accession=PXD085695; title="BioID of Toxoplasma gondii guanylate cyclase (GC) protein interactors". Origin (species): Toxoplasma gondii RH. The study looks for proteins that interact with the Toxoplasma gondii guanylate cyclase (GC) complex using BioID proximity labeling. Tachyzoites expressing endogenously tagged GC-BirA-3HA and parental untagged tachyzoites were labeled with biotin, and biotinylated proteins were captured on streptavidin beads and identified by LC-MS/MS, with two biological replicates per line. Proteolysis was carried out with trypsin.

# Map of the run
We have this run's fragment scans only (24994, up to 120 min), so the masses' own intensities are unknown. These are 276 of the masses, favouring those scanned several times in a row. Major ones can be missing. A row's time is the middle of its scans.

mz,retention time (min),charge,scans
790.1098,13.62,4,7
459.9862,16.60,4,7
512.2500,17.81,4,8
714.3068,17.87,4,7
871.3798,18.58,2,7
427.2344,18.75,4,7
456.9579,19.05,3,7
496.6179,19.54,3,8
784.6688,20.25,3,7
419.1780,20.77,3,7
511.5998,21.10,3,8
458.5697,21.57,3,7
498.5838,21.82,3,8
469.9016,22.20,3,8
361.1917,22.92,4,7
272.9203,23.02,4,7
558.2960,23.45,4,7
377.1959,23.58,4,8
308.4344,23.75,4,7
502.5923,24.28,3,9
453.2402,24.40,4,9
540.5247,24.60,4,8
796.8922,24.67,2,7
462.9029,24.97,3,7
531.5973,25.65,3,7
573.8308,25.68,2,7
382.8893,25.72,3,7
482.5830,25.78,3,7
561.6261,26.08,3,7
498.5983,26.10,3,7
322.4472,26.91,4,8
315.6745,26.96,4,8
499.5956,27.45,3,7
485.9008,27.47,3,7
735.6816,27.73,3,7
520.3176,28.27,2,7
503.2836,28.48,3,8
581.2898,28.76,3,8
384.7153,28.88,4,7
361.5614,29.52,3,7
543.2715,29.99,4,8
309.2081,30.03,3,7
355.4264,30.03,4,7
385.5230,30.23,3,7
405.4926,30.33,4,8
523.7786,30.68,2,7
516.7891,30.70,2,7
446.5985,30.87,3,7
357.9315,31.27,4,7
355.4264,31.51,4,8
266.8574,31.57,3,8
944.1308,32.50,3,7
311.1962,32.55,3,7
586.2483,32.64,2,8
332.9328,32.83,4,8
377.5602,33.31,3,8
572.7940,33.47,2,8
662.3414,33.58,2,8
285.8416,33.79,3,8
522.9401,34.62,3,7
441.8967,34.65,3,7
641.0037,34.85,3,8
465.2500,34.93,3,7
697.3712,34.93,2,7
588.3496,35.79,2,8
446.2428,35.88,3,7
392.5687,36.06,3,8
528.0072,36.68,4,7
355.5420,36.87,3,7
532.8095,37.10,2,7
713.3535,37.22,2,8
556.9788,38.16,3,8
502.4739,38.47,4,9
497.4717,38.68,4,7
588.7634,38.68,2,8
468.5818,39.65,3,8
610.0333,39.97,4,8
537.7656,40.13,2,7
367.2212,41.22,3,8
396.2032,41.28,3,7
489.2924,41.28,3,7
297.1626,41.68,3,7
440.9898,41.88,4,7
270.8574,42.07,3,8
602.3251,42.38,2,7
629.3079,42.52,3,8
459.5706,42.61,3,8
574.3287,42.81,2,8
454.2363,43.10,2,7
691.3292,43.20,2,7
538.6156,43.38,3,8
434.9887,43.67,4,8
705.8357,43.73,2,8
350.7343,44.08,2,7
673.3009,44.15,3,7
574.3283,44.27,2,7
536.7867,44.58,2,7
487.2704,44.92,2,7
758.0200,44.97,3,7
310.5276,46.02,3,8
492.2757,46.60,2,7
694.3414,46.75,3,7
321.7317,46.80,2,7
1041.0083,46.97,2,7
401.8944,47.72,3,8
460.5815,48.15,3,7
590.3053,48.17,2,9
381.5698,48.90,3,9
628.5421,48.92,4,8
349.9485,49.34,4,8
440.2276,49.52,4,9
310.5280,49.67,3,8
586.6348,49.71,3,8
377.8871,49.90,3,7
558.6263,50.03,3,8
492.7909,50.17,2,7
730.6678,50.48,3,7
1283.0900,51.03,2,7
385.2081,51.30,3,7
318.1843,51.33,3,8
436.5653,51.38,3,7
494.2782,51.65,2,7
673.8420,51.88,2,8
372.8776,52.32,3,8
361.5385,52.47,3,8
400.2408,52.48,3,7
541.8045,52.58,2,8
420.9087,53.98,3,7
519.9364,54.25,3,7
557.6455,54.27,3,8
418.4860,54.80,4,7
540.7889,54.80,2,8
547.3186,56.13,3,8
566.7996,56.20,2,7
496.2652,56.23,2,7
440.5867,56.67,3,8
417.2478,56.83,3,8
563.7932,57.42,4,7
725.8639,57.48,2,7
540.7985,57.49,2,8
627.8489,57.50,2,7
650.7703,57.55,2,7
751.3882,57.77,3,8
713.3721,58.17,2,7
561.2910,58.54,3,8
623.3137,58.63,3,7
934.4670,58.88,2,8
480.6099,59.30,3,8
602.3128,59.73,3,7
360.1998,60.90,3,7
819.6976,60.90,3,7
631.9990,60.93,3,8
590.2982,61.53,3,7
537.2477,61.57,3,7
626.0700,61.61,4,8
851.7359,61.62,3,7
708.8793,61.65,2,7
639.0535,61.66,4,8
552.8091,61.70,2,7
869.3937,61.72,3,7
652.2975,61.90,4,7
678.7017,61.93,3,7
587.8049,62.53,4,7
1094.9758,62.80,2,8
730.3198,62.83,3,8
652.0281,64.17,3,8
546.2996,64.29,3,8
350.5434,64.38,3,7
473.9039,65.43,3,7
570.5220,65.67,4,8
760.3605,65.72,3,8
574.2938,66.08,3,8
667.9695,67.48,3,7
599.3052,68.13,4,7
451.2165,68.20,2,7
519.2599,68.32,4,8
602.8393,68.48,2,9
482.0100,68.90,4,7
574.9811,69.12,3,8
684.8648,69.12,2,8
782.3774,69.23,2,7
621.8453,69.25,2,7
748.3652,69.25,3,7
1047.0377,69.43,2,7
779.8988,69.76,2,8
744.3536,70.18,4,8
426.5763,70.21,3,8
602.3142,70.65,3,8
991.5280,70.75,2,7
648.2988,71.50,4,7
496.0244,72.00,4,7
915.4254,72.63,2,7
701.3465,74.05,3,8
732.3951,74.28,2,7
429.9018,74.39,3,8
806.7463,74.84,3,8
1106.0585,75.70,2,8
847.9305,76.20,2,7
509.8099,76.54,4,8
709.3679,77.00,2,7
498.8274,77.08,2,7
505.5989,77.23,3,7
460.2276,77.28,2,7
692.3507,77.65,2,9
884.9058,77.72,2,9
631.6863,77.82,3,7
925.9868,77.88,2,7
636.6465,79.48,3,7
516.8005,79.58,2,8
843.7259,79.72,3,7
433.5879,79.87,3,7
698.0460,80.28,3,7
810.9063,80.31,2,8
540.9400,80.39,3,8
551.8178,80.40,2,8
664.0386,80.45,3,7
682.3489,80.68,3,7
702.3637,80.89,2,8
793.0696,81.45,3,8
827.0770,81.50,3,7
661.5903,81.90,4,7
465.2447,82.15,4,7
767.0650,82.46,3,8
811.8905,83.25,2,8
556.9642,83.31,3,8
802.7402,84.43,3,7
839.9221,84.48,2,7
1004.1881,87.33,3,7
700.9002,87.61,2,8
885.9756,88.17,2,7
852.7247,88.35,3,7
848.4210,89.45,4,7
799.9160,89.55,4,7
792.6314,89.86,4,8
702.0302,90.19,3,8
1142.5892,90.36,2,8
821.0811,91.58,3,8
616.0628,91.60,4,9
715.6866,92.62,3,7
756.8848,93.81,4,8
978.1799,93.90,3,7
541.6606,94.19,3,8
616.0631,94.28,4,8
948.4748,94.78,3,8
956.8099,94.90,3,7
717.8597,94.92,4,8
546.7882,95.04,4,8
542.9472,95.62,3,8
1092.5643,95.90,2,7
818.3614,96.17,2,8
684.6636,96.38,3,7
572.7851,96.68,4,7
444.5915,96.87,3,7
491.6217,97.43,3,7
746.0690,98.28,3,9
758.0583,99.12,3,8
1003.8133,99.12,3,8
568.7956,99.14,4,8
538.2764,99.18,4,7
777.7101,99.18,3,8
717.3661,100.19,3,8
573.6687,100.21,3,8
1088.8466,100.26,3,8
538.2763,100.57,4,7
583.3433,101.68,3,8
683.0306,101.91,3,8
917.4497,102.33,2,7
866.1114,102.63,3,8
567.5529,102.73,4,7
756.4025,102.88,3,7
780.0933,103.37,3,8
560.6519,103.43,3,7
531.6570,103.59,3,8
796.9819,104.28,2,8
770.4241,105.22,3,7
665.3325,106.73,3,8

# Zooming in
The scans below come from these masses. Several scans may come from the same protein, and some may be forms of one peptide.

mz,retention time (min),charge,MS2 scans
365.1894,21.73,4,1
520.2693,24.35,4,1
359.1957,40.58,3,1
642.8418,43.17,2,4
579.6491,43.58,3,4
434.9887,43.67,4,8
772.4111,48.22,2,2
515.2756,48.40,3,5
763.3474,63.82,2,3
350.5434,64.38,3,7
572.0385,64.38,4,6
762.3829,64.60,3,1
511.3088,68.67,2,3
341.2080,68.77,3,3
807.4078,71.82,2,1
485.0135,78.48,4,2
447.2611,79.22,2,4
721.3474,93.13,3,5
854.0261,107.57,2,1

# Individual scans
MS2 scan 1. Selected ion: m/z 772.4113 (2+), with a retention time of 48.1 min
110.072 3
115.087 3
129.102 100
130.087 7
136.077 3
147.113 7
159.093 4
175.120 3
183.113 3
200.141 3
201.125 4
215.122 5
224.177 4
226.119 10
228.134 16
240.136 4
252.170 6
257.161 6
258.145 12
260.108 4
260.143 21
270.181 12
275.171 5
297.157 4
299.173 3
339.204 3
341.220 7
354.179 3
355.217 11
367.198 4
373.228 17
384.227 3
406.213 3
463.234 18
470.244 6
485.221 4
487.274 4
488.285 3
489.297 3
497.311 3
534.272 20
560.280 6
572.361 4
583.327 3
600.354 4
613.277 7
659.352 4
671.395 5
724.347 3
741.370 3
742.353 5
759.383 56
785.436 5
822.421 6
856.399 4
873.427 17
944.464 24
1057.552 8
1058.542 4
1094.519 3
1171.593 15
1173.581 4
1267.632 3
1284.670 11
Top candidate: MKLNLANPQAGMQK
Reliability: 99%
Other possibilities: -
Labelled peaks:
110.072 3 ?
115.087 3 ?
129.102 100 y_1-H2O
130.087 7 y_1-NH3
136.077 3 ?
147.113 7 y_1
159.093 4 ?
175.120 3 ?
183.113 3 ?
200.141 3 int LN-CO
201.125 4 ?
215.122 5 ?
224.177 4 ?
226.119 10 int PQ
228.134 16 int LN
240.136 4 ?
252.170 6 ?
257.161 6 y_2-H2O
258.145 12 y_2-NH3
260.108 4 int MQ
260.143 21 b_2
270.181 12 ?
275.171 5 y_2
297.157 4 int PQA
299.173 3 int NLA
339.204 3 ?
341.220 7 int LNL
354.179 3 int PQAG
355.217 11 b_3-H2O
367.198 4 ?
373.228 17 b_3
384.227 3 ?
406.213 3 y_3
463.234 18 y_4
470.244 6 b_4-NH3
485.221 4 int PQAGM
487.274 4 b_4
488.285 3 ?
489.297 3 ?
497.311 3 ?
534.272 20 y_5
560.280 6 ?
572.361 4 a_5
583.327 3 b_5-NH3
600.354 4 b_5
613.277 7 int PQAGMQ
659.352 4 ?
671.395 5 b_6
724.347 3 ?
741.370 3 ?
742.353 5 y_7-NH3
759.383 56 y_7
785.436 5 b_7
822.421 6 ?
856.399 4 y_8-NH3
873.427 17 y_8
944.464 24 y_9
1057.552 8 y_10
1058.542 4 ?
1094.519 3 ?
1171.593 15 y_11
1173.581 4 ?
1267.632 3 ?
1284.670 11 y_12

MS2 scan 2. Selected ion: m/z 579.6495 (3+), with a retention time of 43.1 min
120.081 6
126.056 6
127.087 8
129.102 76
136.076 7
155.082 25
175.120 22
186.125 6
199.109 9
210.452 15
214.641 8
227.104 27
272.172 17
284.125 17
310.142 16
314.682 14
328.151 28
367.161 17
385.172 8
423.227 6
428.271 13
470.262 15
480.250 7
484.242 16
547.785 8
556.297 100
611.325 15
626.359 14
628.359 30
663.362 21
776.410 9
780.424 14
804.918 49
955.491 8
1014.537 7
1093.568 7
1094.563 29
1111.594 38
Top candidate: KGPETIPGLTDAERPR
Reliability: 99%
Other possibilities: -
Labelled peaks:
120.081 6 ?
126.056 6 ?
127.087 8 int GP-CO
129.102 76 ?
136.076 7 ?
155.082 25 int GP
175.120 22 y_1
186.125 6 b_2
199.109 9 int PE-CO
210.452 15 ?
214.641 8 y_3²⁺
227.104 27 int PE
272.172 17 y_2
284.125 17 int GPE
310.142 16 int PET-H2O
314.682 14 y_5²⁺
328.151 28 int PET
367.161 17 ?
385.172 8 int GPET
423.227 6 ?
428.271 13 y_3
470.262 15 y_8-H2O²⁺
480.250 7 ?
484.242 16 int PGLTD
547.785 8 y_10-NH3²⁺
556.297 100 y_10²⁺
611.325 15 y_5-NH3
626.359 14 b_6
628.359 30 y_5
663.362 21 y_12²⁺
776.410 9 y_14²⁺
780.424 14 b_8
804.918 49 y_15²⁺
955.491 8 ?
1014.537 7 y_9
1093.568 7 y_10-H2O
1094.563 29 y_10-NH3
1111.594 38 y_10

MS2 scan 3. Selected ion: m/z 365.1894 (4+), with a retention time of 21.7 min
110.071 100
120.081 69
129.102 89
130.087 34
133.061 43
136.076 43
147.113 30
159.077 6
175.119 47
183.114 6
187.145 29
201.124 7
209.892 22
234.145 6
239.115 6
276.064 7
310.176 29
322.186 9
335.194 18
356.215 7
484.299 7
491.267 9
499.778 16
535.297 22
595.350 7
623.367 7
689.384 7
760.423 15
Top candidate: DC[Carbamidomethyl]IAQARPVHYK
Reliability: 99%
Other possibilities: -
Labelled peaks:
110.071 100 H immonium
120.081 69 ?
129.102 89 y_1-H2O
130.087 34 y_1-NH3
133.061 43 ?
136.076 43 Y immonium
147.113 30 y_1
159.077 6 ?
175.119 47 ?
183.114 6 ?
187.145 29 ?
201.124 7 ?
209.892 22 ?
234.145 6 ?
239.115 6 ?
276.064 7 b_2
310.176 29 y_2
322.186 9 y_5²⁺
335.194 18 ?
356.215 7 ?
484.299 7 ?
491.267 9 y_8-NH3²⁺
499.778 16 y_8²⁺
535.297 22 y_9²⁺
595.350 7 ?
623.367 7 ?
689.384 7 ?
760.423 15 ?

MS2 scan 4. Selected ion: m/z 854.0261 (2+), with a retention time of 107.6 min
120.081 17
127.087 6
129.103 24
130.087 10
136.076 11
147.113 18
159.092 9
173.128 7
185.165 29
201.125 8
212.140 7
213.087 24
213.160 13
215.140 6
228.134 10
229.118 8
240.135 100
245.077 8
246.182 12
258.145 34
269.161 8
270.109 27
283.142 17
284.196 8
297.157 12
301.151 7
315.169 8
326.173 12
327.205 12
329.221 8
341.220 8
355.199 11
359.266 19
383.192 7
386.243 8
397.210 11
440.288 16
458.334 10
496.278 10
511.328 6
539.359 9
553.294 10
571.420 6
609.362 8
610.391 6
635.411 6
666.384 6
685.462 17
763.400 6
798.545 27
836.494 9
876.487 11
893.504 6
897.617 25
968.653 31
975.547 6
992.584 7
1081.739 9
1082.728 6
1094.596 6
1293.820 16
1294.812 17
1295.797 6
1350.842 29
Top candidate: GSIVGPDLAVLNLVLVK
Reliability: 99%
Other possibilities: -
Labelled peaks:
120.081 17 ?
127.087 6 ?
129.103 24 y_1-H2O
130.087 10 y_1-NH3
136.076 11 ?
147.113 18 y_1
159.092 9 ?
173.128 7 int SI-CO
185.165 29 int IV-CO
201.125 8 int SI
212.140 7 ?
213.087 24 int PD
213.160 13 int IV
215.140 6 ?
228.134 10 int LN
229.118 8 int DL
240.135 100 b_3-H2O
245.077 8 ?
246.182 12 y_2
258.145 34 b_3
269.161 8 ?
270.109 27 int GPD
283.142 17 ?
284.196 8 int LAV
297.157 12 ?
301.151 7 ?
315.169 8 ?
326.173 12 int PDL
327.205 12 int VLN
329.221 8 ?
341.220 8 int LNL
355.199 11 ?
359.266 19 y_3
383.192 7 int GPDL
386.243 8 ?
397.210 11 int PDLA
440.288 16 int VLNL
458.334 10 y_4
496.278 10 int PDLAV
511.328 6 ?
539.359 9 ?
553.294 10 ?
571.420 6 y_5
609.362 8 int PDLAVL
610.391 6 ?
635.411 6 ?
666.384 6 ?
685.462 17 y_6
763.400 6 ?
798.545 27 y_7
836.494 9 ?
876.487 11 ?
893.504 6 ?
897.617 25 y_8
968.653 31 y_9
975.547 6 ?
992.584 7 ?
1081.739 9 y_10
1082.728 6 ?
1094.596 6 ?
1293.820 16 y_12
1294.812 17 ?
1295.797 6 ?
1350.842 29 y_13

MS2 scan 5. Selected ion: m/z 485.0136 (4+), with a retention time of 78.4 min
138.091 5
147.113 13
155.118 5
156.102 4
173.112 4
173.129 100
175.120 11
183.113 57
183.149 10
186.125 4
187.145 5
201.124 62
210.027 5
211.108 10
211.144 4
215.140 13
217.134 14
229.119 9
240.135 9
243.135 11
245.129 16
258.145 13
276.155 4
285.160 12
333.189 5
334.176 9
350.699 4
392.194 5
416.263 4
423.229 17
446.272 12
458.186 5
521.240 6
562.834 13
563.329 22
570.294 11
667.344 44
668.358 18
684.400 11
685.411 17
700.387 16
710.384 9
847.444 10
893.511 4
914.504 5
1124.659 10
Top candidate: TVEVDDEKKLLPFFEK
Reliability: 90%
Other possibilities: -
Labelled peaks:
138.091 5 ?
147.113 13 y_1
155.118 5 ?
156.102 4 ?
173.112 4 ?
173.129 100 a_2
175.120 11 ?
183.113 57 b_2-H2O
183.149 10 int LP-CO
186.125 4 ?
187.145 5 ?
201.124 62 b_2
210.027 5 ?
211.108 10 int VE-H2O
211.144 4 int LP
215.140 13 ?
217.134 14 int PF-CO
229.119 9 int VE
240.135 9 ?
243.135 11 ?
245.129 16 int PF
258.145 13 y_2-H2O
276.155 4 y_2
285.160 12 ?
333.189 5 ?
334.176 9 y_5²⁺
350.699 4 ?
392.194 5 int PFF
416.263 4 ?
423.229 17 y_3
446.272 12 ?
458.186 5 ?
521.240 6 int PFFE
562.834 13 ?
563.329 22 ?
570.294 11 y_4
667.344 44 y_5
668.358 18 ?
684.400 11 ?
685.411 17 ?
700.387 16 ?
710.384 9 ?
847.444 10 ?
893.511 4 y_7
914.504 5 ?
1124.659 10 ?

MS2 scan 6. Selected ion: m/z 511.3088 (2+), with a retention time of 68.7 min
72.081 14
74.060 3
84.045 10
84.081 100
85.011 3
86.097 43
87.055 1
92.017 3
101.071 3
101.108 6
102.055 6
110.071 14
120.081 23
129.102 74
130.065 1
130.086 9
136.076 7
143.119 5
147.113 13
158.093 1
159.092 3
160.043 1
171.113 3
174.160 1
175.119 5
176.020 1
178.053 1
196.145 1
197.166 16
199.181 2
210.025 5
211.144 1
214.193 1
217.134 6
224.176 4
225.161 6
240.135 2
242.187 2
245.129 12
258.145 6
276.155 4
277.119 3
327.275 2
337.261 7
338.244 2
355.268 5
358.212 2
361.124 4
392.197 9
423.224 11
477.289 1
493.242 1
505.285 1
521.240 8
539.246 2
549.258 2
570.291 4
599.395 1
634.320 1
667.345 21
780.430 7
Against scan 5, this peptide measures about 915.42 Da lighter. The peaks in common include scan 5's y_1, y_2, y_3, y_4 and y_5.
Top candidate: KLLPFFEK
Reliability: 99%
Other possibilities: -
Labelled peaks:
72.081 14 ?
74.060 3 ?
84.045 10 E-H2O immonium
84.081 100 K-NH3 immonium
85.011 3 ?
86.097 43 L/I immonium
87.055 1 ?
92.017 3 ?
101.071 3 ?
101.108 6 a_1
102.055 6 E immonium
110.071 14 ?
120.081 23 F immonium
129.102 74 y_1-H2O
130.065 1 ?
130.086 9 y_1-NH3
136.076 7 ?
143.119 5 ?
147.113 13 y_1
158.093 1 ?
159.092 3 ?
160.043 1 ?
171.113 3 ?
174.160 1 ?
175.119 5 ?
176.020 1 ?
178.053 1 ?
196.145 1 ?
197.166 16 ?
199.181 2 ?
210.025 5 ?
211.144 1 ?
214.193 1 a_2
217.134 6 ?
224.176 4 b_2-H2O
225.161 6 b_2-NH3
240.135 2 ?
242.187 2 b_2
245.129 12 ?
258.145 6 y_2-H2O
276.155 4 y_2
277.119 3 ?
327.275 2 a_3
337.261 7 b_3-H2O
338.244 2 b_3-NH3
355.268 5 b_3
358.212 2 int LPF
361.124 4 ?
392.197 9 int PFF
423.224 11 y_3
477.289 1 ?
493.242 1 ?
505.285 1 int LPFF
521.240 8 int PFFE
539.246 2 ?
549.258 2 ?
570.291 4 y_4
599.395 1 b_5
634.320 1 ?
667.345 21 y_5
780.430 7 y_6

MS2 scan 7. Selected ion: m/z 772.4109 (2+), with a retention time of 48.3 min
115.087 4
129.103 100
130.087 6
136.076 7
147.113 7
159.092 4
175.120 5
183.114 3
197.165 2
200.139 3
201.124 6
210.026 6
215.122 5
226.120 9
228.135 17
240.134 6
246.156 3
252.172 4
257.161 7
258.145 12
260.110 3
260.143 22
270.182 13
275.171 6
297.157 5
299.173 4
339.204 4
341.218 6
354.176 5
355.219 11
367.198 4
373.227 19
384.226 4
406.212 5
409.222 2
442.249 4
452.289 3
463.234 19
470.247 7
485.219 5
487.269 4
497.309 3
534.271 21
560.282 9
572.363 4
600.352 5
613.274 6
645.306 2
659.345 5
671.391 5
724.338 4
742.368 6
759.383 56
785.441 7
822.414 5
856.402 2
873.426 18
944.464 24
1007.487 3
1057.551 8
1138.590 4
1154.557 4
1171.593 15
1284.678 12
Same precursor as scan 1 and at about the same time. Shared peaks include scan 1's y_4, y_5, y_7, y_8, y_9, y_10, y_11 and y_12.
Top candidate: MKLNLANPQAGMQK
Reliability: 99%
Other possibilities: -
Labelled peaks:
115.087 4 ?
129.103 100 y_1-H2O
130.087 6 y_1-NH3
136.076 7 ?
147.113 7 y_1
159.092 4 ?
175.120 5 ?
183.114 3 ?
197.165 2 ?
200.139 3 int LN-CO
201.124 6 ?
210.026 6 ?
215.122 5 ?
226.120 9 int PQ
228.135 17 int LN
240.134 6 ?
246.156 3 ?
252.172 4 ?
257.161 7 y_2-H2O
258.145 12 y_2-NH3
260.110 3 ?
260.143 22 b_2
270.182 13 ?
275.171 6 y_2
297.157 5 int PQA
299.173 4 int NLA
339.204 4 ?
341.218 6 int LNL
354.176 5 int PQAG
355.219 11 b_3-H2O
367.198 4 ?
373.227 19 b_3
384.226 4 ?
406.212 5 y_3
409.222 2 ?
442.249 4 ?
452.289 3 ?
463.234 19 y_4
470.247 7 b_4-NH3
485.219 5 int PQAGM
487.269 4 b_4
497.309 3 ?
534.271 21 y_5
560.282 9 ?
572.363 4 a_5
600.352 5 b_5
613.274 6 int PQAGMQ
645.306 2 y_6-NH3
659.345 5 ?
671.391 5 b_6
724.338 4 ?
742.368 6 ?
759.383 56 y_7
785.441 7 b_7
822.414 5 ?
856.402 2 y_8-NH3
873.426 18 y_8
944.464 24 y_9
1007.487 3 ?
1057.551 8 y_10
1138.590 4 ?
1154.557 4 y_11-NH3
1171.593 15 y_11
1284.678 12 y_12

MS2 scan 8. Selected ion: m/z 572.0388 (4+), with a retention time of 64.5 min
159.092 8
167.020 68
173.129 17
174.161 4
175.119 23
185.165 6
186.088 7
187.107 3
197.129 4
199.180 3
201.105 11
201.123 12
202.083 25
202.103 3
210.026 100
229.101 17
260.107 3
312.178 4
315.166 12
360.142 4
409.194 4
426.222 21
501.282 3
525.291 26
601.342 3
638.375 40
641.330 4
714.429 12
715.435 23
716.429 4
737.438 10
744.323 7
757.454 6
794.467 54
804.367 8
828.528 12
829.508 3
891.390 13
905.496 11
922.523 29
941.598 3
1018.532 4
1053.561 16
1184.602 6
Top candidate: ISGGNDKQGFPMMQGVLVNHR
Reliability: 99%
Other possibilities: -
Labelled peaks:
159.092 8 ?
167.020 68 ?
173.129 17 a_2
174.161 4 ?
175.119 23 y_1
185.165 6 ?
186.088 7 int QG
187.107 3 ?
197.129 4 ?
199.180 3 ?
201.105 11 int PM-CO
201.123 12 b_2
202.083 25 int SGG
202.103 3 ?
210.026 100 ?
229.101 17 int PM
260.107 3 int MQ
312.178 4 y_2
315.166 12 b_4
360.142 4 int PMM
409.194 4 y_3-NH3
426.222 21 y_3
501.282 3 ?
525.291 26 y_4
601.342 3 ?
638.375 40 y_5
641.330 4 y_11²⁺
714.429 12 ?
715.435 23 ?
716.429 4 ?
737.438 10 y_6
744.323 7 ?
757.454 6 ?
794.467 54 y_7
804.367 8 ?
828.528 12 ?
829.508 3 ?
891.390 13 ?
905.496 11 y_8-NH3
922.523 29 y_8
941.598 3 ?
1018.532 4 ?
1053.561 16 y_9
1184.602 6 y_10

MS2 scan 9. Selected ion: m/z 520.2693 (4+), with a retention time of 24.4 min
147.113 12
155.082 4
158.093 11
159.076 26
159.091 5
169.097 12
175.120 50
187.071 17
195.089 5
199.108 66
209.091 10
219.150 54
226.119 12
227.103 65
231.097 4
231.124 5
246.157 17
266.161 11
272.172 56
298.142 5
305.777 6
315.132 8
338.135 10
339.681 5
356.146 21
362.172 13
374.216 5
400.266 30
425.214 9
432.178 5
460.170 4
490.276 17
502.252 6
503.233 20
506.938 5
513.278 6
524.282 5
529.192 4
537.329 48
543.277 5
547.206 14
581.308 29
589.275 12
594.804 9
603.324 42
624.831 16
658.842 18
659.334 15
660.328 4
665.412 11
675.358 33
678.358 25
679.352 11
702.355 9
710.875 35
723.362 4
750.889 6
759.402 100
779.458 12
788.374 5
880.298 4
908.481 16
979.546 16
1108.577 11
Top candidate: FVDAQPATSPRPTGAAHAQR
Reliability: 90%
Other possibilities: -
Labelled peaks:
147.113 12 ?
155.082 4 ?
158.093 11 y_1-NH3
159.076 26 ?
159.091 5 ?
169.097 12 ?
175.120 50 y_1
187.071 17 ?
195.089 5 ?
199.108 66 ?
209.091 10 ?
219.150 54 a_2
226.119 12 ?
227.103 65 ?
231.097 4 ?
231.124 5 ?
246.157 17 ?
266.161 11 ?
272.172 56 ?
298.142 5 ?
305.777 6 ?
315.132 8 int DAQ
338.135 10 ?
339.681 5 ?
356.146 21 ?
362.172 13 b_3
374.216 5 y_3
400.266 30 ?
425.214 9 ?
432.178 5 ?
460.170 4 ?
490.276 17 ?
502.252 6 ?
503.233 20 ?
506.938 5 ?
513.278 6 ?
524.282 5 y_10-NH3²⁺
529.192 4 ?
537.329 48 ?
543.277 5 ?
547.206 14 ?
581.308 29 ?
589.275 12 ?
594.804 9 ?
603.324 42 ?
624.831 16 y_12²⁺
658.842 18 ?
659.334 15 ?
660.328 4 ?
665.412 11 ?
675.358 33 y_13²⁺
678.358 25 ?
679.352 11 ?
702.355 9 y_14-NH3²⁺
710.875 35 y_14²⁺
723.362 4 ?
750.889 6 y_15-NH3²⁺
759.402 100 y_15²⁺
779.458 12 ?
788.374 5 ?
880.298 4 ?
908.481 16 y_9
979.546 16 ?
1108.577 11 ?

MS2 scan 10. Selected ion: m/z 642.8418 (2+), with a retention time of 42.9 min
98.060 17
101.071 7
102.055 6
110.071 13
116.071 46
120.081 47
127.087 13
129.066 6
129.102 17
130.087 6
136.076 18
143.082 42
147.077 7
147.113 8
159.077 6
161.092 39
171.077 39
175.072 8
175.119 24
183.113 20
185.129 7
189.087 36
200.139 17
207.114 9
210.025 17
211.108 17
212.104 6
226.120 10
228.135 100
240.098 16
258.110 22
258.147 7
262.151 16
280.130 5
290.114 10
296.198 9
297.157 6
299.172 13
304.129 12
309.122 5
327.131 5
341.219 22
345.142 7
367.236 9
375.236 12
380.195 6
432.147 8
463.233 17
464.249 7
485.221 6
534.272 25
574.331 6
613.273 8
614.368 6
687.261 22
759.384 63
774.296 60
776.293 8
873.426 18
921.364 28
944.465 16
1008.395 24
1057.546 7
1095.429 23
Against scan 7, this peptide measures about 259.14 Da lighter. Recurring here: scan 7's y_1, y_4, y_5, y_7, y_8, y_9 and y_10. Shifted by that mass: scan 7's b_4 to 228.135 (b_2 here), b_5 to 341.219 (b_3 here).
Top candidate: LNLANPQAGMQK
Reliability: 99%
Other possibilities: -
Labelled peaks:
98.060 17 ?
101.071 7 Q immonium
102.055 6 ?
110.071 13 ?
116.071 46 ?
120.081 47 ?
127.087 13 ?
129.066 6 ?
129.102 17 y_1-H2O
130.087 6 y_1-NH3
136.076 18 ?
143.082 42 ?
147.077 7 ?
147.113 8 y_1
159.077 6 ?
161.092 39 ?
171.077 39 ?
175.072 8 ?
175.119 24 ?
183.113 20 ?
185.129 7 ?
189.087 36 ?
200.139 17 a_2
207.114 9 ?
210.025 17 ?
211.108 17 b_2-NH3
212.104 6 ?
226.120 10 ?
228.135 100 b_2
240.098 16 ?
258.110 22 ?
258.147 7 y_2-NH3
262.151 16 ?
280.130 5 ?
290.114 10 ?
296.198 9 ?
297.157 6 int PQA
299.172 13 int NLA
304.129 12 ?
309.122 5 ?
327.131 5 ?
341.219 22 b_3
345.142 7 ?
367.236 9 ?
375.236 12 ?
380.195 6 y_7²⁺
432.147 8 ?
463.233 17 y_4
464.249 7 ?
485.221 6 int PQAGM
534.272 25 y_5
574.331 6 ?
613.273 8 ?
614.368 6 ?
687.261 22 ?
759.384 63 y_7
774.296 60 ?
776.293 8 ?
873.426 18 y_8
921.364 28 ?
944.465 16 y_9
1008.395 24 ?
1057.546 7 y_10
1095.429 23 ?

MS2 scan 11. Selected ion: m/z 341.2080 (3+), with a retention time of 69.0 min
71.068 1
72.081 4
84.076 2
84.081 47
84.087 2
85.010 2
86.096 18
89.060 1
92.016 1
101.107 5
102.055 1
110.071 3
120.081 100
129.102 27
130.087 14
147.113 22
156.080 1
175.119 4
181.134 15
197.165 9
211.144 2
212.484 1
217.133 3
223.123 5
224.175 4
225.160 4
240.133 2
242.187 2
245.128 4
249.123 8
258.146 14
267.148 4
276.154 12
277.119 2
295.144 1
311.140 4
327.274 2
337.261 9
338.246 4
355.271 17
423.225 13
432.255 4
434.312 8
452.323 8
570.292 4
The same neutral mass as scan 6, in a different charge state and at about the same time. The peaks in common include that scan's b_2, b_3, y_1, y_2, y_3 and y_4.
Top candidate: KLLPFFEK
Reliability: 99%
Other possibilities: -
Labelled peaks:
71.068 1 ?
72.081 4 ?
84.076 2 ?
84.081 47 K-NH3 immonium
84.087 2 ?
85.010 2 ?
86.096 18 L/I immonium
89.060 1 ?
92.016 1 ?
101.107 5 a_1
102.055 1 E immonium
110.071 3 ?
120.081 100 F immonium
129.102 27 y_1-H2O
130.087 14 y_1-NH3
147.113 22 y_1
156.080 1 ?
175.119 4 ?
181.134 15 ?
197.165 9 ?
211.144 2 int LP
212.484 1 ?
217.133 3 int PF-CO
223.123 5 ?
224.175 4 b_2-H2O
225.160 4 b_2-NH3
240.133 2 ?
242.187 2 b_2
245.128 4 int PF
249.123 8 int FE-CO
258.146 14 y_2-H2O
267.148 4 int FF-CO
276.154 12 y_2
277.119 2 int FE
295.144 1 int FF
311.140 4 ?
327.274 2 a_3
337.261 9 b_3-H2O
338.246 4 b_3-NH3
355.271 17 b_3
423.225 13 y_3
432.255 4 ?
434.312 8 b_4-H2O
452.323 8 b_4
570.292 4 y_4

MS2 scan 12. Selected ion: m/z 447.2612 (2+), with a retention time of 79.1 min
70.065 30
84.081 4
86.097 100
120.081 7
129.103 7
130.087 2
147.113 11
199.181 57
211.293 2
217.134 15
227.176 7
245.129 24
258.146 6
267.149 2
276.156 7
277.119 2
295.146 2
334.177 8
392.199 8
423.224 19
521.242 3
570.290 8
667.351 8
Compared with scan 11, the neutral mass is about 128.09 Da lighter. Recurring here: that scan's y_1, y_2, y_3 and y_4. Moved by the same mass: scan 11's b_3 to 227.176 (b_2 here).
Top candidate: LLPFFEK
Reliability: 99%
Other possibilities: -
Labelled peaks:
70.065 30 P immonium
84.081 4 K-NH3 immonium
86.097 100 L/I immonium
120.081 7 F immonium
129.103 7 y_1-H2O
130.087 2 y_1-NH3
147.113 11 y_1
199.181 57 a_2
211.293 2 ?
217.134 15 int PF-CO
227.176 7 b_2
245.129 24 int PF
258.146 6 y_2-H2O
267.149 2 int FF-CO
276.156 7 y_2
277.119 2 int FE
295.146 2 int FF
334.177 8 y_5²⁺
392.199 8 int PFF
423.224 19 y_3
521.242 3 int PFFE
570.290 8 y_4
667.351 8 y_5

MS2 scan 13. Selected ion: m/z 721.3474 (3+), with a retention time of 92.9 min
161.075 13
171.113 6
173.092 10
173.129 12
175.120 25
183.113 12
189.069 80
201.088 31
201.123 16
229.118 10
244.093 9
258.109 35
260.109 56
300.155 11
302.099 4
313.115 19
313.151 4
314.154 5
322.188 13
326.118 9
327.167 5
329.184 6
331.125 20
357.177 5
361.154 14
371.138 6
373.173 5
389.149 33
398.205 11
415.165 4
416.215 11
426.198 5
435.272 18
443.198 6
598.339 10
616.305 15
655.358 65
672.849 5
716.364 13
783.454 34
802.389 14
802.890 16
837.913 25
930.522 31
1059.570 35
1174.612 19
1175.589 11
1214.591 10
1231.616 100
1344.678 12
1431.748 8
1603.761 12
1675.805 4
Top candidate: MGAEVAGDSIGDEFKGYIFR
Reliability: 99%
Other possibilities: -
Labelled peaks:
161.075 13 a_2
171.113 6 int VA
173.092 10 int AE-CO
173.129 12 int SI-CO
175.120 25 y_1
183.113 12 int SI-H2O
189.069 80 b_2
201.088 31 int AE
201.123 16 int SI
229.118 10 int EV
244.093 9 int AGD
258.109 35 int GAE
260.109 56 b_3
300.155 11 int AEV
302.099 4 int GDE
313.115 19 ?
313.151 4 ?
314.154 5 ?
322.188 13 y_2
326.118 9 ?
327.167 5 ?
329.184 6 ?
331.125 20 int AGDS
357.177 5 int GAEV
361.154 14 a_4
371.138 6 b_4-H2O
373.173 5 int GDSI
389.149 33 b_4
398.205 11 ?
415.165 4 ?
416.215 11 ?
426.198 5 ?
435.272 18 y_3
443.198 6 ?
598.339 10 y_4
616.305 15 y_10²⁺
655.358 65 y_5
672.849 5 y_11²⁺
716.364 13 y_12²⁺
783.454 34 y_6
802.389 14 y_14²⁺
802.890 16 y_14²⁺+i
837.913 25 y_15²⁺
930.522 31 y_7
1059.570 35 y_8
1174.612 19 y_9
1175.589 11 ?
1214.591 10 y_10-NH3
1231.616 100 y_10
1344.678 12 y_11
1431.748 8 y_12
1603.761 12 y_14
1675.805 4 ?

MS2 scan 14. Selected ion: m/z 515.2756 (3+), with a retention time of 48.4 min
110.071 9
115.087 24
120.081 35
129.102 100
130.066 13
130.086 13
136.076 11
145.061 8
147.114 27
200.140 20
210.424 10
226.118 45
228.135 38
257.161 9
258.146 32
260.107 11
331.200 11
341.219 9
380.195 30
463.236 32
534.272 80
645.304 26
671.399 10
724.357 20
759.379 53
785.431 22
Same neutral mass as scan 7, at another charge and at about the same time. Recurring here: that scan's b_6, b_7, y_1, y_4, y_5 and y_7.
Top candidate: MKLNLANPQAGMQK
Reliability: 90%
Other possibilities: -
Labelled peaks:
110.071 9 ?
115.087 24 ?
120.081 35 ?
129.102 100 y_1-H2O
130.066 13 ?
130.086 13 y_1-NH3
136.076 11 ?
145.061 8 ?
147.114 27 y_1
200.140 20 int LN-CO
210.424 10 ?
226.118 45 int PQ
228.135 38 int LN
257.161 9 y_2-H2O
258.146 32 y_2-NH3
260.107 11 int MQ
331.200 11 ?
341.219 9 int LNL
380.195 30 y_7²⁺
463.236 32 y_4
534.272 80 y_5
645.304 26 y_6-NH3
671.399 10 b_6
724.357 20 ?
759.379 53 y_7
785.431 22 b_7

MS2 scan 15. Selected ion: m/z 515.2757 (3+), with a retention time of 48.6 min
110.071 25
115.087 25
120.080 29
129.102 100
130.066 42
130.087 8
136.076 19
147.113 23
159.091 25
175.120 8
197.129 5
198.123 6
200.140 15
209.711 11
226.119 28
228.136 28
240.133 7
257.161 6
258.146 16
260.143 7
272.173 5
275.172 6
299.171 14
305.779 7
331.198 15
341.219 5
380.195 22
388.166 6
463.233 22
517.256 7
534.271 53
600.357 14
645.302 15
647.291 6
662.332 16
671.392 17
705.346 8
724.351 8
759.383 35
Same precursor as scan 14 and at about the same time. The peaks in common include that scan's b_6, y_1, y_4, y_5, y_7 and y_7²⁺.
Top candidate: MKLNLANPQAGMQK
Reliability: 99%
Other possibilities: -
Labelled peaks:
110.071 25 ?
115.087 25 ?
120.080 29 ?
129.102 100 y_1-H2O
130.066 42 ?
130.087 8 y_1-NH3
136.076 19 ?
147.113 23 y_1
159.091 25 ?
175.120 8 ?
197.129 5 ?
198.123 6 ?
200.140 15 ?
209.711 11 ?
226.119 28 ?
228.136 28 ?
240.133 7 ?
257.161 6 y_2-H2O
258.146 16 y_2-NH3
260.143 7 b_2
272.173 5 ?
275.172 6 y_2
299.171 14 int NLA
305.779 7 ?
331.198 15 ?
341.219 5 int LNL
380.195 22 y_7²⁺
388.166 6 int QAGM
463.233 22 y_4
517.256 7 ?
534.271 53 y_5
600.357 14 b_5
645.302 15 y_6-NH3
647.291 6 ?
662.332 16 y_6
671.392 17 b_6
705.346 8 ?
724.351 8 ?
759.383 35 y_7

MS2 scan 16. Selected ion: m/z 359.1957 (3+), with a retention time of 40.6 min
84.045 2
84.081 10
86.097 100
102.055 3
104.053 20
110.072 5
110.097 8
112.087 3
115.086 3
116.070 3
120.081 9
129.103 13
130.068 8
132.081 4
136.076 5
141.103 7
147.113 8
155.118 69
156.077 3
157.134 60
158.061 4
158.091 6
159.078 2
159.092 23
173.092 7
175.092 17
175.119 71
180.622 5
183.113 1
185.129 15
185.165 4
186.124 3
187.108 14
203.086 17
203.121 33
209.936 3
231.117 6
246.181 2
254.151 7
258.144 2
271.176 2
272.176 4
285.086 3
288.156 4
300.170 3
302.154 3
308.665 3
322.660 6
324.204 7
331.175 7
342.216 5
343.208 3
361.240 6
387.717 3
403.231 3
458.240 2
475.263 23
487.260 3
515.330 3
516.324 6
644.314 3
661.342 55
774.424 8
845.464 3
Top candidate: VMAIWDGKR
Reliability: 99%
Other possibilities: -
Labelled peaks:
84.045 2 ?
84.081 10 K-NH3 immonium
86.097 100 L/I immonium
102.055 3 ?
104.053 20 M immonium
110.072 5 ?
110.097 8 ?
112.087 3 R-NH3 immonium
115.086 3 ?
116.070 3 ?
120.081 9 ?
129.103 13 ?
130.068 8 ?
132.081 4 ?
136.076 5 ?
141.103 7 ?
147.113 8 ?
155.118 69 ?
156.077 3 ?
157.134 60 int AI-CO
158.061 4 ?
158.091 6 y_1-NH3
159.078 2 ?
159.092 23 W immonium
173.092 7 ?
175.092 17 int MA-CO
175.119 71 y_1
180.622 5 y_3²⁺
183.113 1 ?
185.129 15 int AI
185.165 4 ?
186.124 3 int GK
187.108 14 ?
203.086 17 int MA
203.121 33 a_2
209.936 3 ?
231.117 6 b_2
246.181 2 ?
254.151 7 ?
258.144 2 ?
271.176 2 ?
272.176 4 int IW-CO
285.086 3 ?
288.156 4 ?
300.170 3 int IW
302.154 3 b_3
308.665 3 ?
322.660 6 y_5-NH3²⁺
324.204 7 ?
331.175 7 y_5²⁺
342.216 5 ?
343.208 3 y_3-NH3
361.240 6 ?
387.717 3 y_6²⁺
403.231 3 ?
458.240 2 y_4-NH3
475.263 23 y_4
487.260 3 ?
515.330 3 ?
516.324 6 ?
644.314 3 y_5-NH3
661.342 55 y_5
774.424 8 y_6
845.464 3 y_7

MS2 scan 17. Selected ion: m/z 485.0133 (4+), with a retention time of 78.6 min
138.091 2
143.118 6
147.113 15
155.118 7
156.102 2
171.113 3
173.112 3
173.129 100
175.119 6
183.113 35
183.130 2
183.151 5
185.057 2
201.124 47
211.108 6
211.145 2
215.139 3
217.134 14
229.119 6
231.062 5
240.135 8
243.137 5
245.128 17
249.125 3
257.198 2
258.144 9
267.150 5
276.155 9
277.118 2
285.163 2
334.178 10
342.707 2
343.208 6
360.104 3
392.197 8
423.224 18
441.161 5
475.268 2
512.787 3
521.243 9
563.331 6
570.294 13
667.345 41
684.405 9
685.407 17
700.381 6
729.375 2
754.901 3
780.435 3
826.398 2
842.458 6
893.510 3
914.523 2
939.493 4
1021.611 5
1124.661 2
The same precursor as scan 5 and at about the same time. Shared peaks include that scan's b_2, y_1, y_2, y_3, y_4, y_5, y_5²⁺ and y_7.
Top candidate: TVEVDDEKKLLPFFEK
Reliability: 99%
Other possibilities: -
Labelled peaks:
138.091 2 ?
143.118 6 ?
147.113 15 y_1
155.118 7 ?
156.102 2 ?
171.113 3 ?
173.112 3 ?
173.129 100 a_2
175.119 6 ?
183.113 35 b_2-H2O
183.130 2 ?
183.151 5 int LP-CO
185.057 2 ?
201.124 47 b_2
211.108 6 int VE-H2O
211.145 2 int LP
215.139 3 ?
217.134 14 int PF-CO
229.119 6 int VE
231.062 5 int DD
240.135 8 ?
243.137 5 ?
245.128 17 int PF
249.125 3 int FE-CO
257.198 2 int KK
258.144 9 y_2-H2O
267.150 5 ?
276.155 9 y_2
277.118 2 int FE
285.163 2 ?
334.178 10 y_5²⁺
342.707 2 ?
343.208 6 ?
360.104 3 int DDE
392.197 8 int PFF
423.224 18 y_3
441.161 5 ?
475.268 2 ?
512.787 3 ?
521.243 9 int PFFE
563.331 6 ?
570.294 13 y_4
667.345 41 y_5
684.405 9 ?
685.407 17 ?
700.381 6 ?
729.375 2 ?
754.901 3 y_12²⁺
780.435 3 y_6
826.398 2 ?
842.458 6 ?
893.510 3 y_7
914.523 2 ?
939.493 4 ?
1021.611 5 y_8
1124.661 2 ?

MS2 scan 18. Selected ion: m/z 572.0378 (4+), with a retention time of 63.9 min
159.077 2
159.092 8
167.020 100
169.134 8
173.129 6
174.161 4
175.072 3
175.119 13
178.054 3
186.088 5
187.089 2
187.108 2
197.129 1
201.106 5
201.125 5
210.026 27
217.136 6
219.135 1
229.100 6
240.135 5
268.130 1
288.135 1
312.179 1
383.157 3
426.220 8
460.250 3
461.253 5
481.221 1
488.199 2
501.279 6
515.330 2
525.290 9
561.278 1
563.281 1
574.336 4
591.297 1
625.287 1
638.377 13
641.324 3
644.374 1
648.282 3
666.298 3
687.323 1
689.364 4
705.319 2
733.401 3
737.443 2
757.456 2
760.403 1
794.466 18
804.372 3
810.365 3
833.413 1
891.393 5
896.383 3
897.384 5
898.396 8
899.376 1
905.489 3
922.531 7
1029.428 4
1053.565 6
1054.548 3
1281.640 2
The same precursor as scan 8. Shared peaks include that scan's y_3, y_4, y_5, y_6, y_7, y_8, y_9 and y_11²⁺.
Top candidate: ISGGNDKQGFPMMQGVLVNHR
Reliability: 99%
Other possibilities: -
Labelled peaks:
159.077 2 ?
159.092 8 ?
167.020 100 ?
169.134 8 ?
173.129 6 a_2
174.161 4 ?
175.072 3 ?
175.119 13 y_1
178.054 3 ?
186.088 5 ?
187.089 2 ?
187.108 2 ?
197.129 1 ?
201.106 5 ?
201.125 5 b_2
210.026 27 ?
217.136 6 ?
219.135 1 ?
229.100 6 ?
240.135 5 b_3-H2O
268.130 1 ?
288.135 1 ?
312.179 1 y_2
383.157 3 ?
426.220 8 y_3
460.250 3 ?
461.253 5 int KQGF
481.221 1 ?
488.199 2 int PMMQ
501.279 6 ?
515.330 2 ?
525.290 9 y_4
561.278 1 ?
563.281 1 ?
574.336 4 ?
591.297 1 ?
625.287 1 ?
638.377 13 y_5
641.324 3 y_11²⁺
644.374 1 ?
648.282 3 ?
666.298 3 ?
687.323 1 ?
689.364 4 ?
705.319 2 ?
733.401 3 ?
737.443 2 y_6
757.456 2 ?
760.403 1 ?
794.466 18 y_7
804.372 3 ?
810.365 3 ?
833.413 1 ?
891.393 5 ?
896.383 3 ?
897.384 5 ?
898.396 8 ?
899.376 1 ?
905.489 3 y_8-NH3
922.531 7 y_8
1029.428 4 ?
1053.565 6 y_9
1054.548 3 ?
1281.640 2 ?

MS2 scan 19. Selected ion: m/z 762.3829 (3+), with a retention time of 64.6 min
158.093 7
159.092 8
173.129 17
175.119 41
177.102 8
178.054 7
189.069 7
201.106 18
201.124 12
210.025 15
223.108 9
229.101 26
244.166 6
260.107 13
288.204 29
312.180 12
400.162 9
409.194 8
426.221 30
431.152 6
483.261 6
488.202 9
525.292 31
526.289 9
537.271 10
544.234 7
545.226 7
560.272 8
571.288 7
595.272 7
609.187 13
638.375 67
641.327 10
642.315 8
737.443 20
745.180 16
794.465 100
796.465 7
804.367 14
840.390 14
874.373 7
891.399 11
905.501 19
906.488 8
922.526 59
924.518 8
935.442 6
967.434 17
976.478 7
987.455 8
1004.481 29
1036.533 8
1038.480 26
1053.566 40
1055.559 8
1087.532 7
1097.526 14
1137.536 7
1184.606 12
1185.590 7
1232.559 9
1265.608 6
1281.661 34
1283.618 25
The same neutral mass as scan 8, at another charge and at about the same time. Shared peaks include scan 8's y_4, y_5, y_6, y_7, y_8, y_9, y_10 and y_11²⁺.
Top candidate: ISGGNDKQGFPMMQGVLVNHR
Reliability: 99%
Other possibilities: -
Labelled peaks:
158.093 7 y_1-NH3
159.092 8 ?
173.129 17 a_2
175.119 41 y_1
177.102 8 ?
178.054 7 ?
189.069 7 ?
201.106 18 int PM-CO
201.124 12 b_2
210.025 15 ?
223.108 9 ?
229.101 26 int PM
244.166 6 ?
260.107 13 ?
288.204 29 ?
312.180 12 y_2
400.162 9 ?
409.194 8 y_3-NH3
426.221 30 y_3
431.152 6 ?
483.261 6 ?
488.202 9 int PMMQ
525.292 31 y_4
526.289 9 ?
537.271 10 ?
544.234 7 b_6
545.226 7 int PMMQG
560.272 8 ?
571.288 7 ?
595.272 7 ?
609.187 13 ?
638.375 67 y_5
641.327 10 y_11²⁺
642.315 8 ?
737.443 20 y_6
745.180 16 ?
794.465 100 y_7
796.465 7 ?
804.367 14 ?
840.390 14 b_9-NH3
874.373 7 ?
891.399 11 ?
905.501 19 y_8-NH3
906.488 8 ?
922.526 59 y_8
924.518 8 ?
935.442 6 ?
967.434 17 ?
976.478 7 ?
987.455 8 b_10-NH3
1004.481 29 b_10
1036.533 8 y_9-NH3
1038.480 26 ?
1053.566 40 y_9
1055.559 8 ?
1087.532 7 ?
1097.526 14 ?
1137.536 7 ?
1184.606 12 y_10
1185.590 7 ?
1232.559 9 ?
1265.608 6 ?
1281.661 34 y_11
1283.618 25 ?
Probably co-isolated: MGAEVAGDSIGDEFK (2+, m/z 763.35): b_2 189.069, b_3 260.107, y_5 595.272, y_9 967.434, y_10 1038.480

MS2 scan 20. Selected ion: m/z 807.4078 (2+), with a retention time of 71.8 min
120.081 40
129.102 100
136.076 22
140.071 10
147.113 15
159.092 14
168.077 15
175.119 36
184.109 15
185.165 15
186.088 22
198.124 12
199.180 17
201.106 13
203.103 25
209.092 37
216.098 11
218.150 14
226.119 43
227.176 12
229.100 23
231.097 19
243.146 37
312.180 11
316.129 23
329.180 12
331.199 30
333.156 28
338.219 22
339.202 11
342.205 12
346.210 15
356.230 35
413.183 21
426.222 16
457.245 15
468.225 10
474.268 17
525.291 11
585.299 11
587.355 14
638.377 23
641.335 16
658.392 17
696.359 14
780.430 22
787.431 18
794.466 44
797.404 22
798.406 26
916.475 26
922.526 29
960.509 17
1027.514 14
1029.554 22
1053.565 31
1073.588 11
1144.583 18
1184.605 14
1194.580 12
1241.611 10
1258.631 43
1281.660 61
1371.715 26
Relative to scan 18, this peptide measures about 671.32 Da lighter. Recurring here: scan 18's y_2, y_3, y_4, y_5, y_7, y_8, y_9 and y_11²⁺.
Top candidate: QGFPMMQGVLVNHR
Reliability: 99%
Other possibilities: -
Labelled peaks:
120.081 40 F immonium
129.102 100 ?
136.076 22 ?
140.071 10 ?
147.113 15 ?
159.092 14 ?
168.077 15 b_2-H2O
175.119 36 y_1
184.109 15 ?
185.165 15 ?
186.088 22 b_2
198.124 12 ?
199.180 17 ?
201.106 13 ?
203.103 25 ?
209.092 37 ?
216.098 11 ?
218.150 14 ?
226.119 43 ?
227.176 12 ?
229.100 23 ?
231.097 19 ?
243.146 37 ?
312.180 11 y_2
316.129 23 b_3-NH3
329.180 12 ?
331.199 30 ?
333.156 28 b_3
338.219 22 ?
339.202 11 ?
342.205 12 ?
346.210 15 ?
356.230 35 ?
413.183 21 b_4-NH3
426.222 16 y_3
457.245 15 ?
468.225 10 ?
474.268 17 ?
525.291 11 y_4
585.299 11 ?
587.355 14 ?
638.377 23 y_5
641.335 16 y_11²⁺
658.392 17 ?
696.359 14 ?
780.430 22 ?
787.431 18 ?
794.466 44 y_7
797.404 22 ?
798.406 26 precursor-H2O²⁺
916.475 26 ?
922.526 29 y_8
960.509 17 ?
1027.514 14 ?
1029.554 22 ?
1053.565 31 y_9
1073.588 11 ?
1144.583 18 ?
1184.605 14 y_10
1194.580 12 ?
1241.611 10 ?
1258.631 43 ?
1281.660 61 y_11
1371.715 26 ?
Probably co-isolated: NKLNDLEEALQQAK (2+, m/z 807.43): y_1 147.113, y_2 218.150, b_2 243.146, y_3 346.210, b_3 356.230, y_4 474.268, b_5 585.299, y_5 587.355, y_6 658.392, y_7 787.431, y_8 916.475, b_9 1027.514, y_10 1144.583, y_11 1258.631, y_12 1371.715

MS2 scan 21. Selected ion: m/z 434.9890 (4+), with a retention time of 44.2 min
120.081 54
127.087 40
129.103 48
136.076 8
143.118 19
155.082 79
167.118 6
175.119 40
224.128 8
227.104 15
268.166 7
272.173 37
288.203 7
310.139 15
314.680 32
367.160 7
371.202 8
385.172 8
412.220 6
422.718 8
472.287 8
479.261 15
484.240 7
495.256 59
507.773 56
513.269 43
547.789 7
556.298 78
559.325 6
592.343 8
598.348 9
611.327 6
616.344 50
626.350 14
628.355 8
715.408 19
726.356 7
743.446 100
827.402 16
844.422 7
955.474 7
The same neutral mass as scan 2, at another charge. Shared peaks include scan 2's b_6, y_1, y_2, y_5, y_5²⁺ and y_10²⁺.
Top candidate: KGPETIPGLTDAERPR
Reliability: 99%
Other possibilities: -
Labelled peaks:
120.081 54 ?
127.087 40 int GP-CO
129.103 48 ?
136.076 8 ?
143.118 19 ?
155.082 79 int GP
167.118 6 ?
175.119 40 y_1
224.128 8 ?
227.104 15 int PE
268.166 7 int IPG
272.173 37 y_2
288.203 7 ?
310.139 15 ?
314.680 32 y_5²⁺
367.160 7 ?
371.202 8 y_10³⁺
385.172 8 int GPET
412.220 6 b_4
422.718 8 y_7²⁺
472.287 8 ?
479.261 15 y_8²⁺
484.240 7 int PGLTD
495.256 59 b_5-H2O
507.773 56 y_9²⁺
513.269 43 b_5
547.789 7 y_10-NH3²⁺
556.298 78 y_10²⁺
559.325 6 ?
592.343 8 ?
598.348 9 ?
611.327 6 y_5-NH3
616.344 50 ?
626.350 14 b_6
628.355 8 y_5
715.408 19 ?
726.356 7 y_6-NH3
743.446 100 ?
827.402 16 y_7-NH3
844.422 7 y_7
955.474 7 ?

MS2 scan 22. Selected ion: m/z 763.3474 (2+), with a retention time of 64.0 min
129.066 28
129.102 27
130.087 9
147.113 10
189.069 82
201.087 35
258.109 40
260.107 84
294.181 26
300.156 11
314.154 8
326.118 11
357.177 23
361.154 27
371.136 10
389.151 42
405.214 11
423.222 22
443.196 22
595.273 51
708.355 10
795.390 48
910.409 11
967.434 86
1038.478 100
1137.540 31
Against scan 13, this peptide measures about 636.34 Da lighter. Recurring here: that scan's b_2, b_3 and b_4. Shifted by that mass: scan 13's y_6 to 147.113 (y_1 here), y_7 to 294.181 (y_2 here), y_8 to 423.222 (y_3 here), y_10 to 595.273 (y_5 here), y_11 to 708.355 (y_6 here).
Top candidate: MGAEVAGDSIGDEFK
Reliability: 99%
Other possibilities: -
Labelled peaks:
129.066 28 int GA
129.102 27 y_1-H2O
130.087 9 y_1-NH3
147.113 10 y_1
189.069 82 b_2
201.087 35 int AE
258.109 40 int GAE
260.107 84 b_3
294.181 26 y_2
300.156 11 int AEV
314.154 8 ?
326.118 11 ?
357.177 23 int GAEV
361.154 27 a_4
371.136 10 b_4-H2O
389.151 42 b_4
405.214 11 y_3-H2O
423.222 22 y_3
443.196 22 ?
595.273 51 y_5
708.355 10 y_6
795.390 48 y_7
910.409 11 y_8
967.434 86 y_9
1038.478 100 y_10
1137.540 31 y_11

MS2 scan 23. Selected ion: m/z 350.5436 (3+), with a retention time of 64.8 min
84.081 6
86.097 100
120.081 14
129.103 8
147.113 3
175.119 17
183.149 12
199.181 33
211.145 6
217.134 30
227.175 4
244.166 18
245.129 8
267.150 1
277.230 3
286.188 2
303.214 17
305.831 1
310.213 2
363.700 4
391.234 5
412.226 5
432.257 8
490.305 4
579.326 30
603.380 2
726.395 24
Compared with scan 12, this peptide measures about 156.10 Da heavier. Recurring here: that scan's b_2. Shifted by that mass, divided by the ion's charge: scan 12's y_1 to 303.214 (y_2 here), y_2 to 432.257 (y_3 here), y_3 to 579.326 (y_4 here), y_4 to 726.395 (y_5 here), y_5²⁺ to 412.226 (y_6²⁺ here).
Top candidate: LLPFFEKR
Reliability: 99%
Other possibilities: -
Labelled peaks:
84.081 6 K-NH3 immonium
86.097 100 L/I immonium
120.081 14 F immonium
129.103 8 ?
147.113 3 ?
175.119 17 y_1
183.149 12 int LP-CO
199.181 33 a_2
211.145 6 int LP
217.134 30 int PF-CO
227.175 4 b_2
244.166 18 ?
245.129 8 int PF
267.150 1 ?
277.230 3 ?
286.188 2 y_2-NH3
303.214 17 y_2
305.831 1 ?
310.213 2 ?
363.700 4 y_5²⁺
391.234 5 ?
412.226 5 y_6²⁺
432.257 8 y_3
490.305 4 ?
579.326 30 y_4
603.380 2 ?
726.395 24 y_5

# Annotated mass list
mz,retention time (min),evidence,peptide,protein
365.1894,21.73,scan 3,DC[Carbamidomethyl]IAQARPVHYK,Alanine--tRNA ligase (V4Z4M5)
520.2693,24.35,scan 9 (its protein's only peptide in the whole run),FVDAQPATSPRPTGAAHAQR,RAP domain-containing protein (A0A0F7UYS5) (rests on one peptide)
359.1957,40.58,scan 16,VMAIWDGKR,Alanine--tRNA ligase (V4Z4M5)
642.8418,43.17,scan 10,LNLANPQAGMQK,40S ribosomal protein S6 (B9PVR5)
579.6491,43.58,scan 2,KGPETIPGLTDAERPR,40S ribosomal protein S6 (B9PVR5)
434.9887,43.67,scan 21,KGPETIPGLTDAERPR,40S ribosomal protein S6 (B9PVR5)
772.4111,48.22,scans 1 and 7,MKLNLANPQAGMQK,40S ribosomal protein S6 (B9PVR5)
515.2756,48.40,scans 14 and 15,MKLNLANPQAGMQK,40S ribosomal protein S6 (B9PVR5)
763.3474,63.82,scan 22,MGAEVAGDSIGDEFK,40S ribosomal protein S6 (B9PVR5)
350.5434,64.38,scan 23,LLPFFEKR,40S ribosomal protein S6 (B9PVR5)
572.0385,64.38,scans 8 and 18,ISGGNDKQGFPMMQGVLVNHR,40S ribosomal protein S6 (B9PVR5)
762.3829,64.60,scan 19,ISGGNDKQGFPMMQGVLVNHR,40S ribosomal protein S6 (B9PVR5)
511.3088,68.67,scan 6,KLLPFFEK,40S ribosomal protein S6 (B9PVR5)
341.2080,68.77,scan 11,KLLPFFEK,40S ribosomal protein S6 (B9PVR5)
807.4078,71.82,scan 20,QGFPMMQGVLVNHR,40S ribosomal protein S6 (B9PVR5)
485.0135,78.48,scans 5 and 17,TVEVDDEKKLLPFFEK,40S ribosomal protein S6 (B9PVR5)
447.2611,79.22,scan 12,LLPFFEK,40S ribosomal protein S6 (B9PVR5)
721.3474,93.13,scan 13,MGAEVAGDSIGDEFKGYIFR,40S ribosomal protein S6 (B9PVR5)
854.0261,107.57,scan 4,GSIVGPDLAVLNLVLVK,40S ribosomal protein S6 (B9PVR5)

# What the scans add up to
- Scans 1, 2, 4, 5, 6, 7, 8, 10, 11, 12, 13, 14, 15, 17, 18, 19, 20, 21, 22 and 23: 12 peptides of 40S ribosomal protein S6 (BN1205_008650, B9PVR5). These scans cover residues 1-72 and 99-131 of its 256 residues.
- Scans 3 and 16: 2 peptides of Alanine--tRNA ligase (TGVEG_219540, V4Z4M5). These scans cover residues 781-789 and 974-985 of its 1280 residues.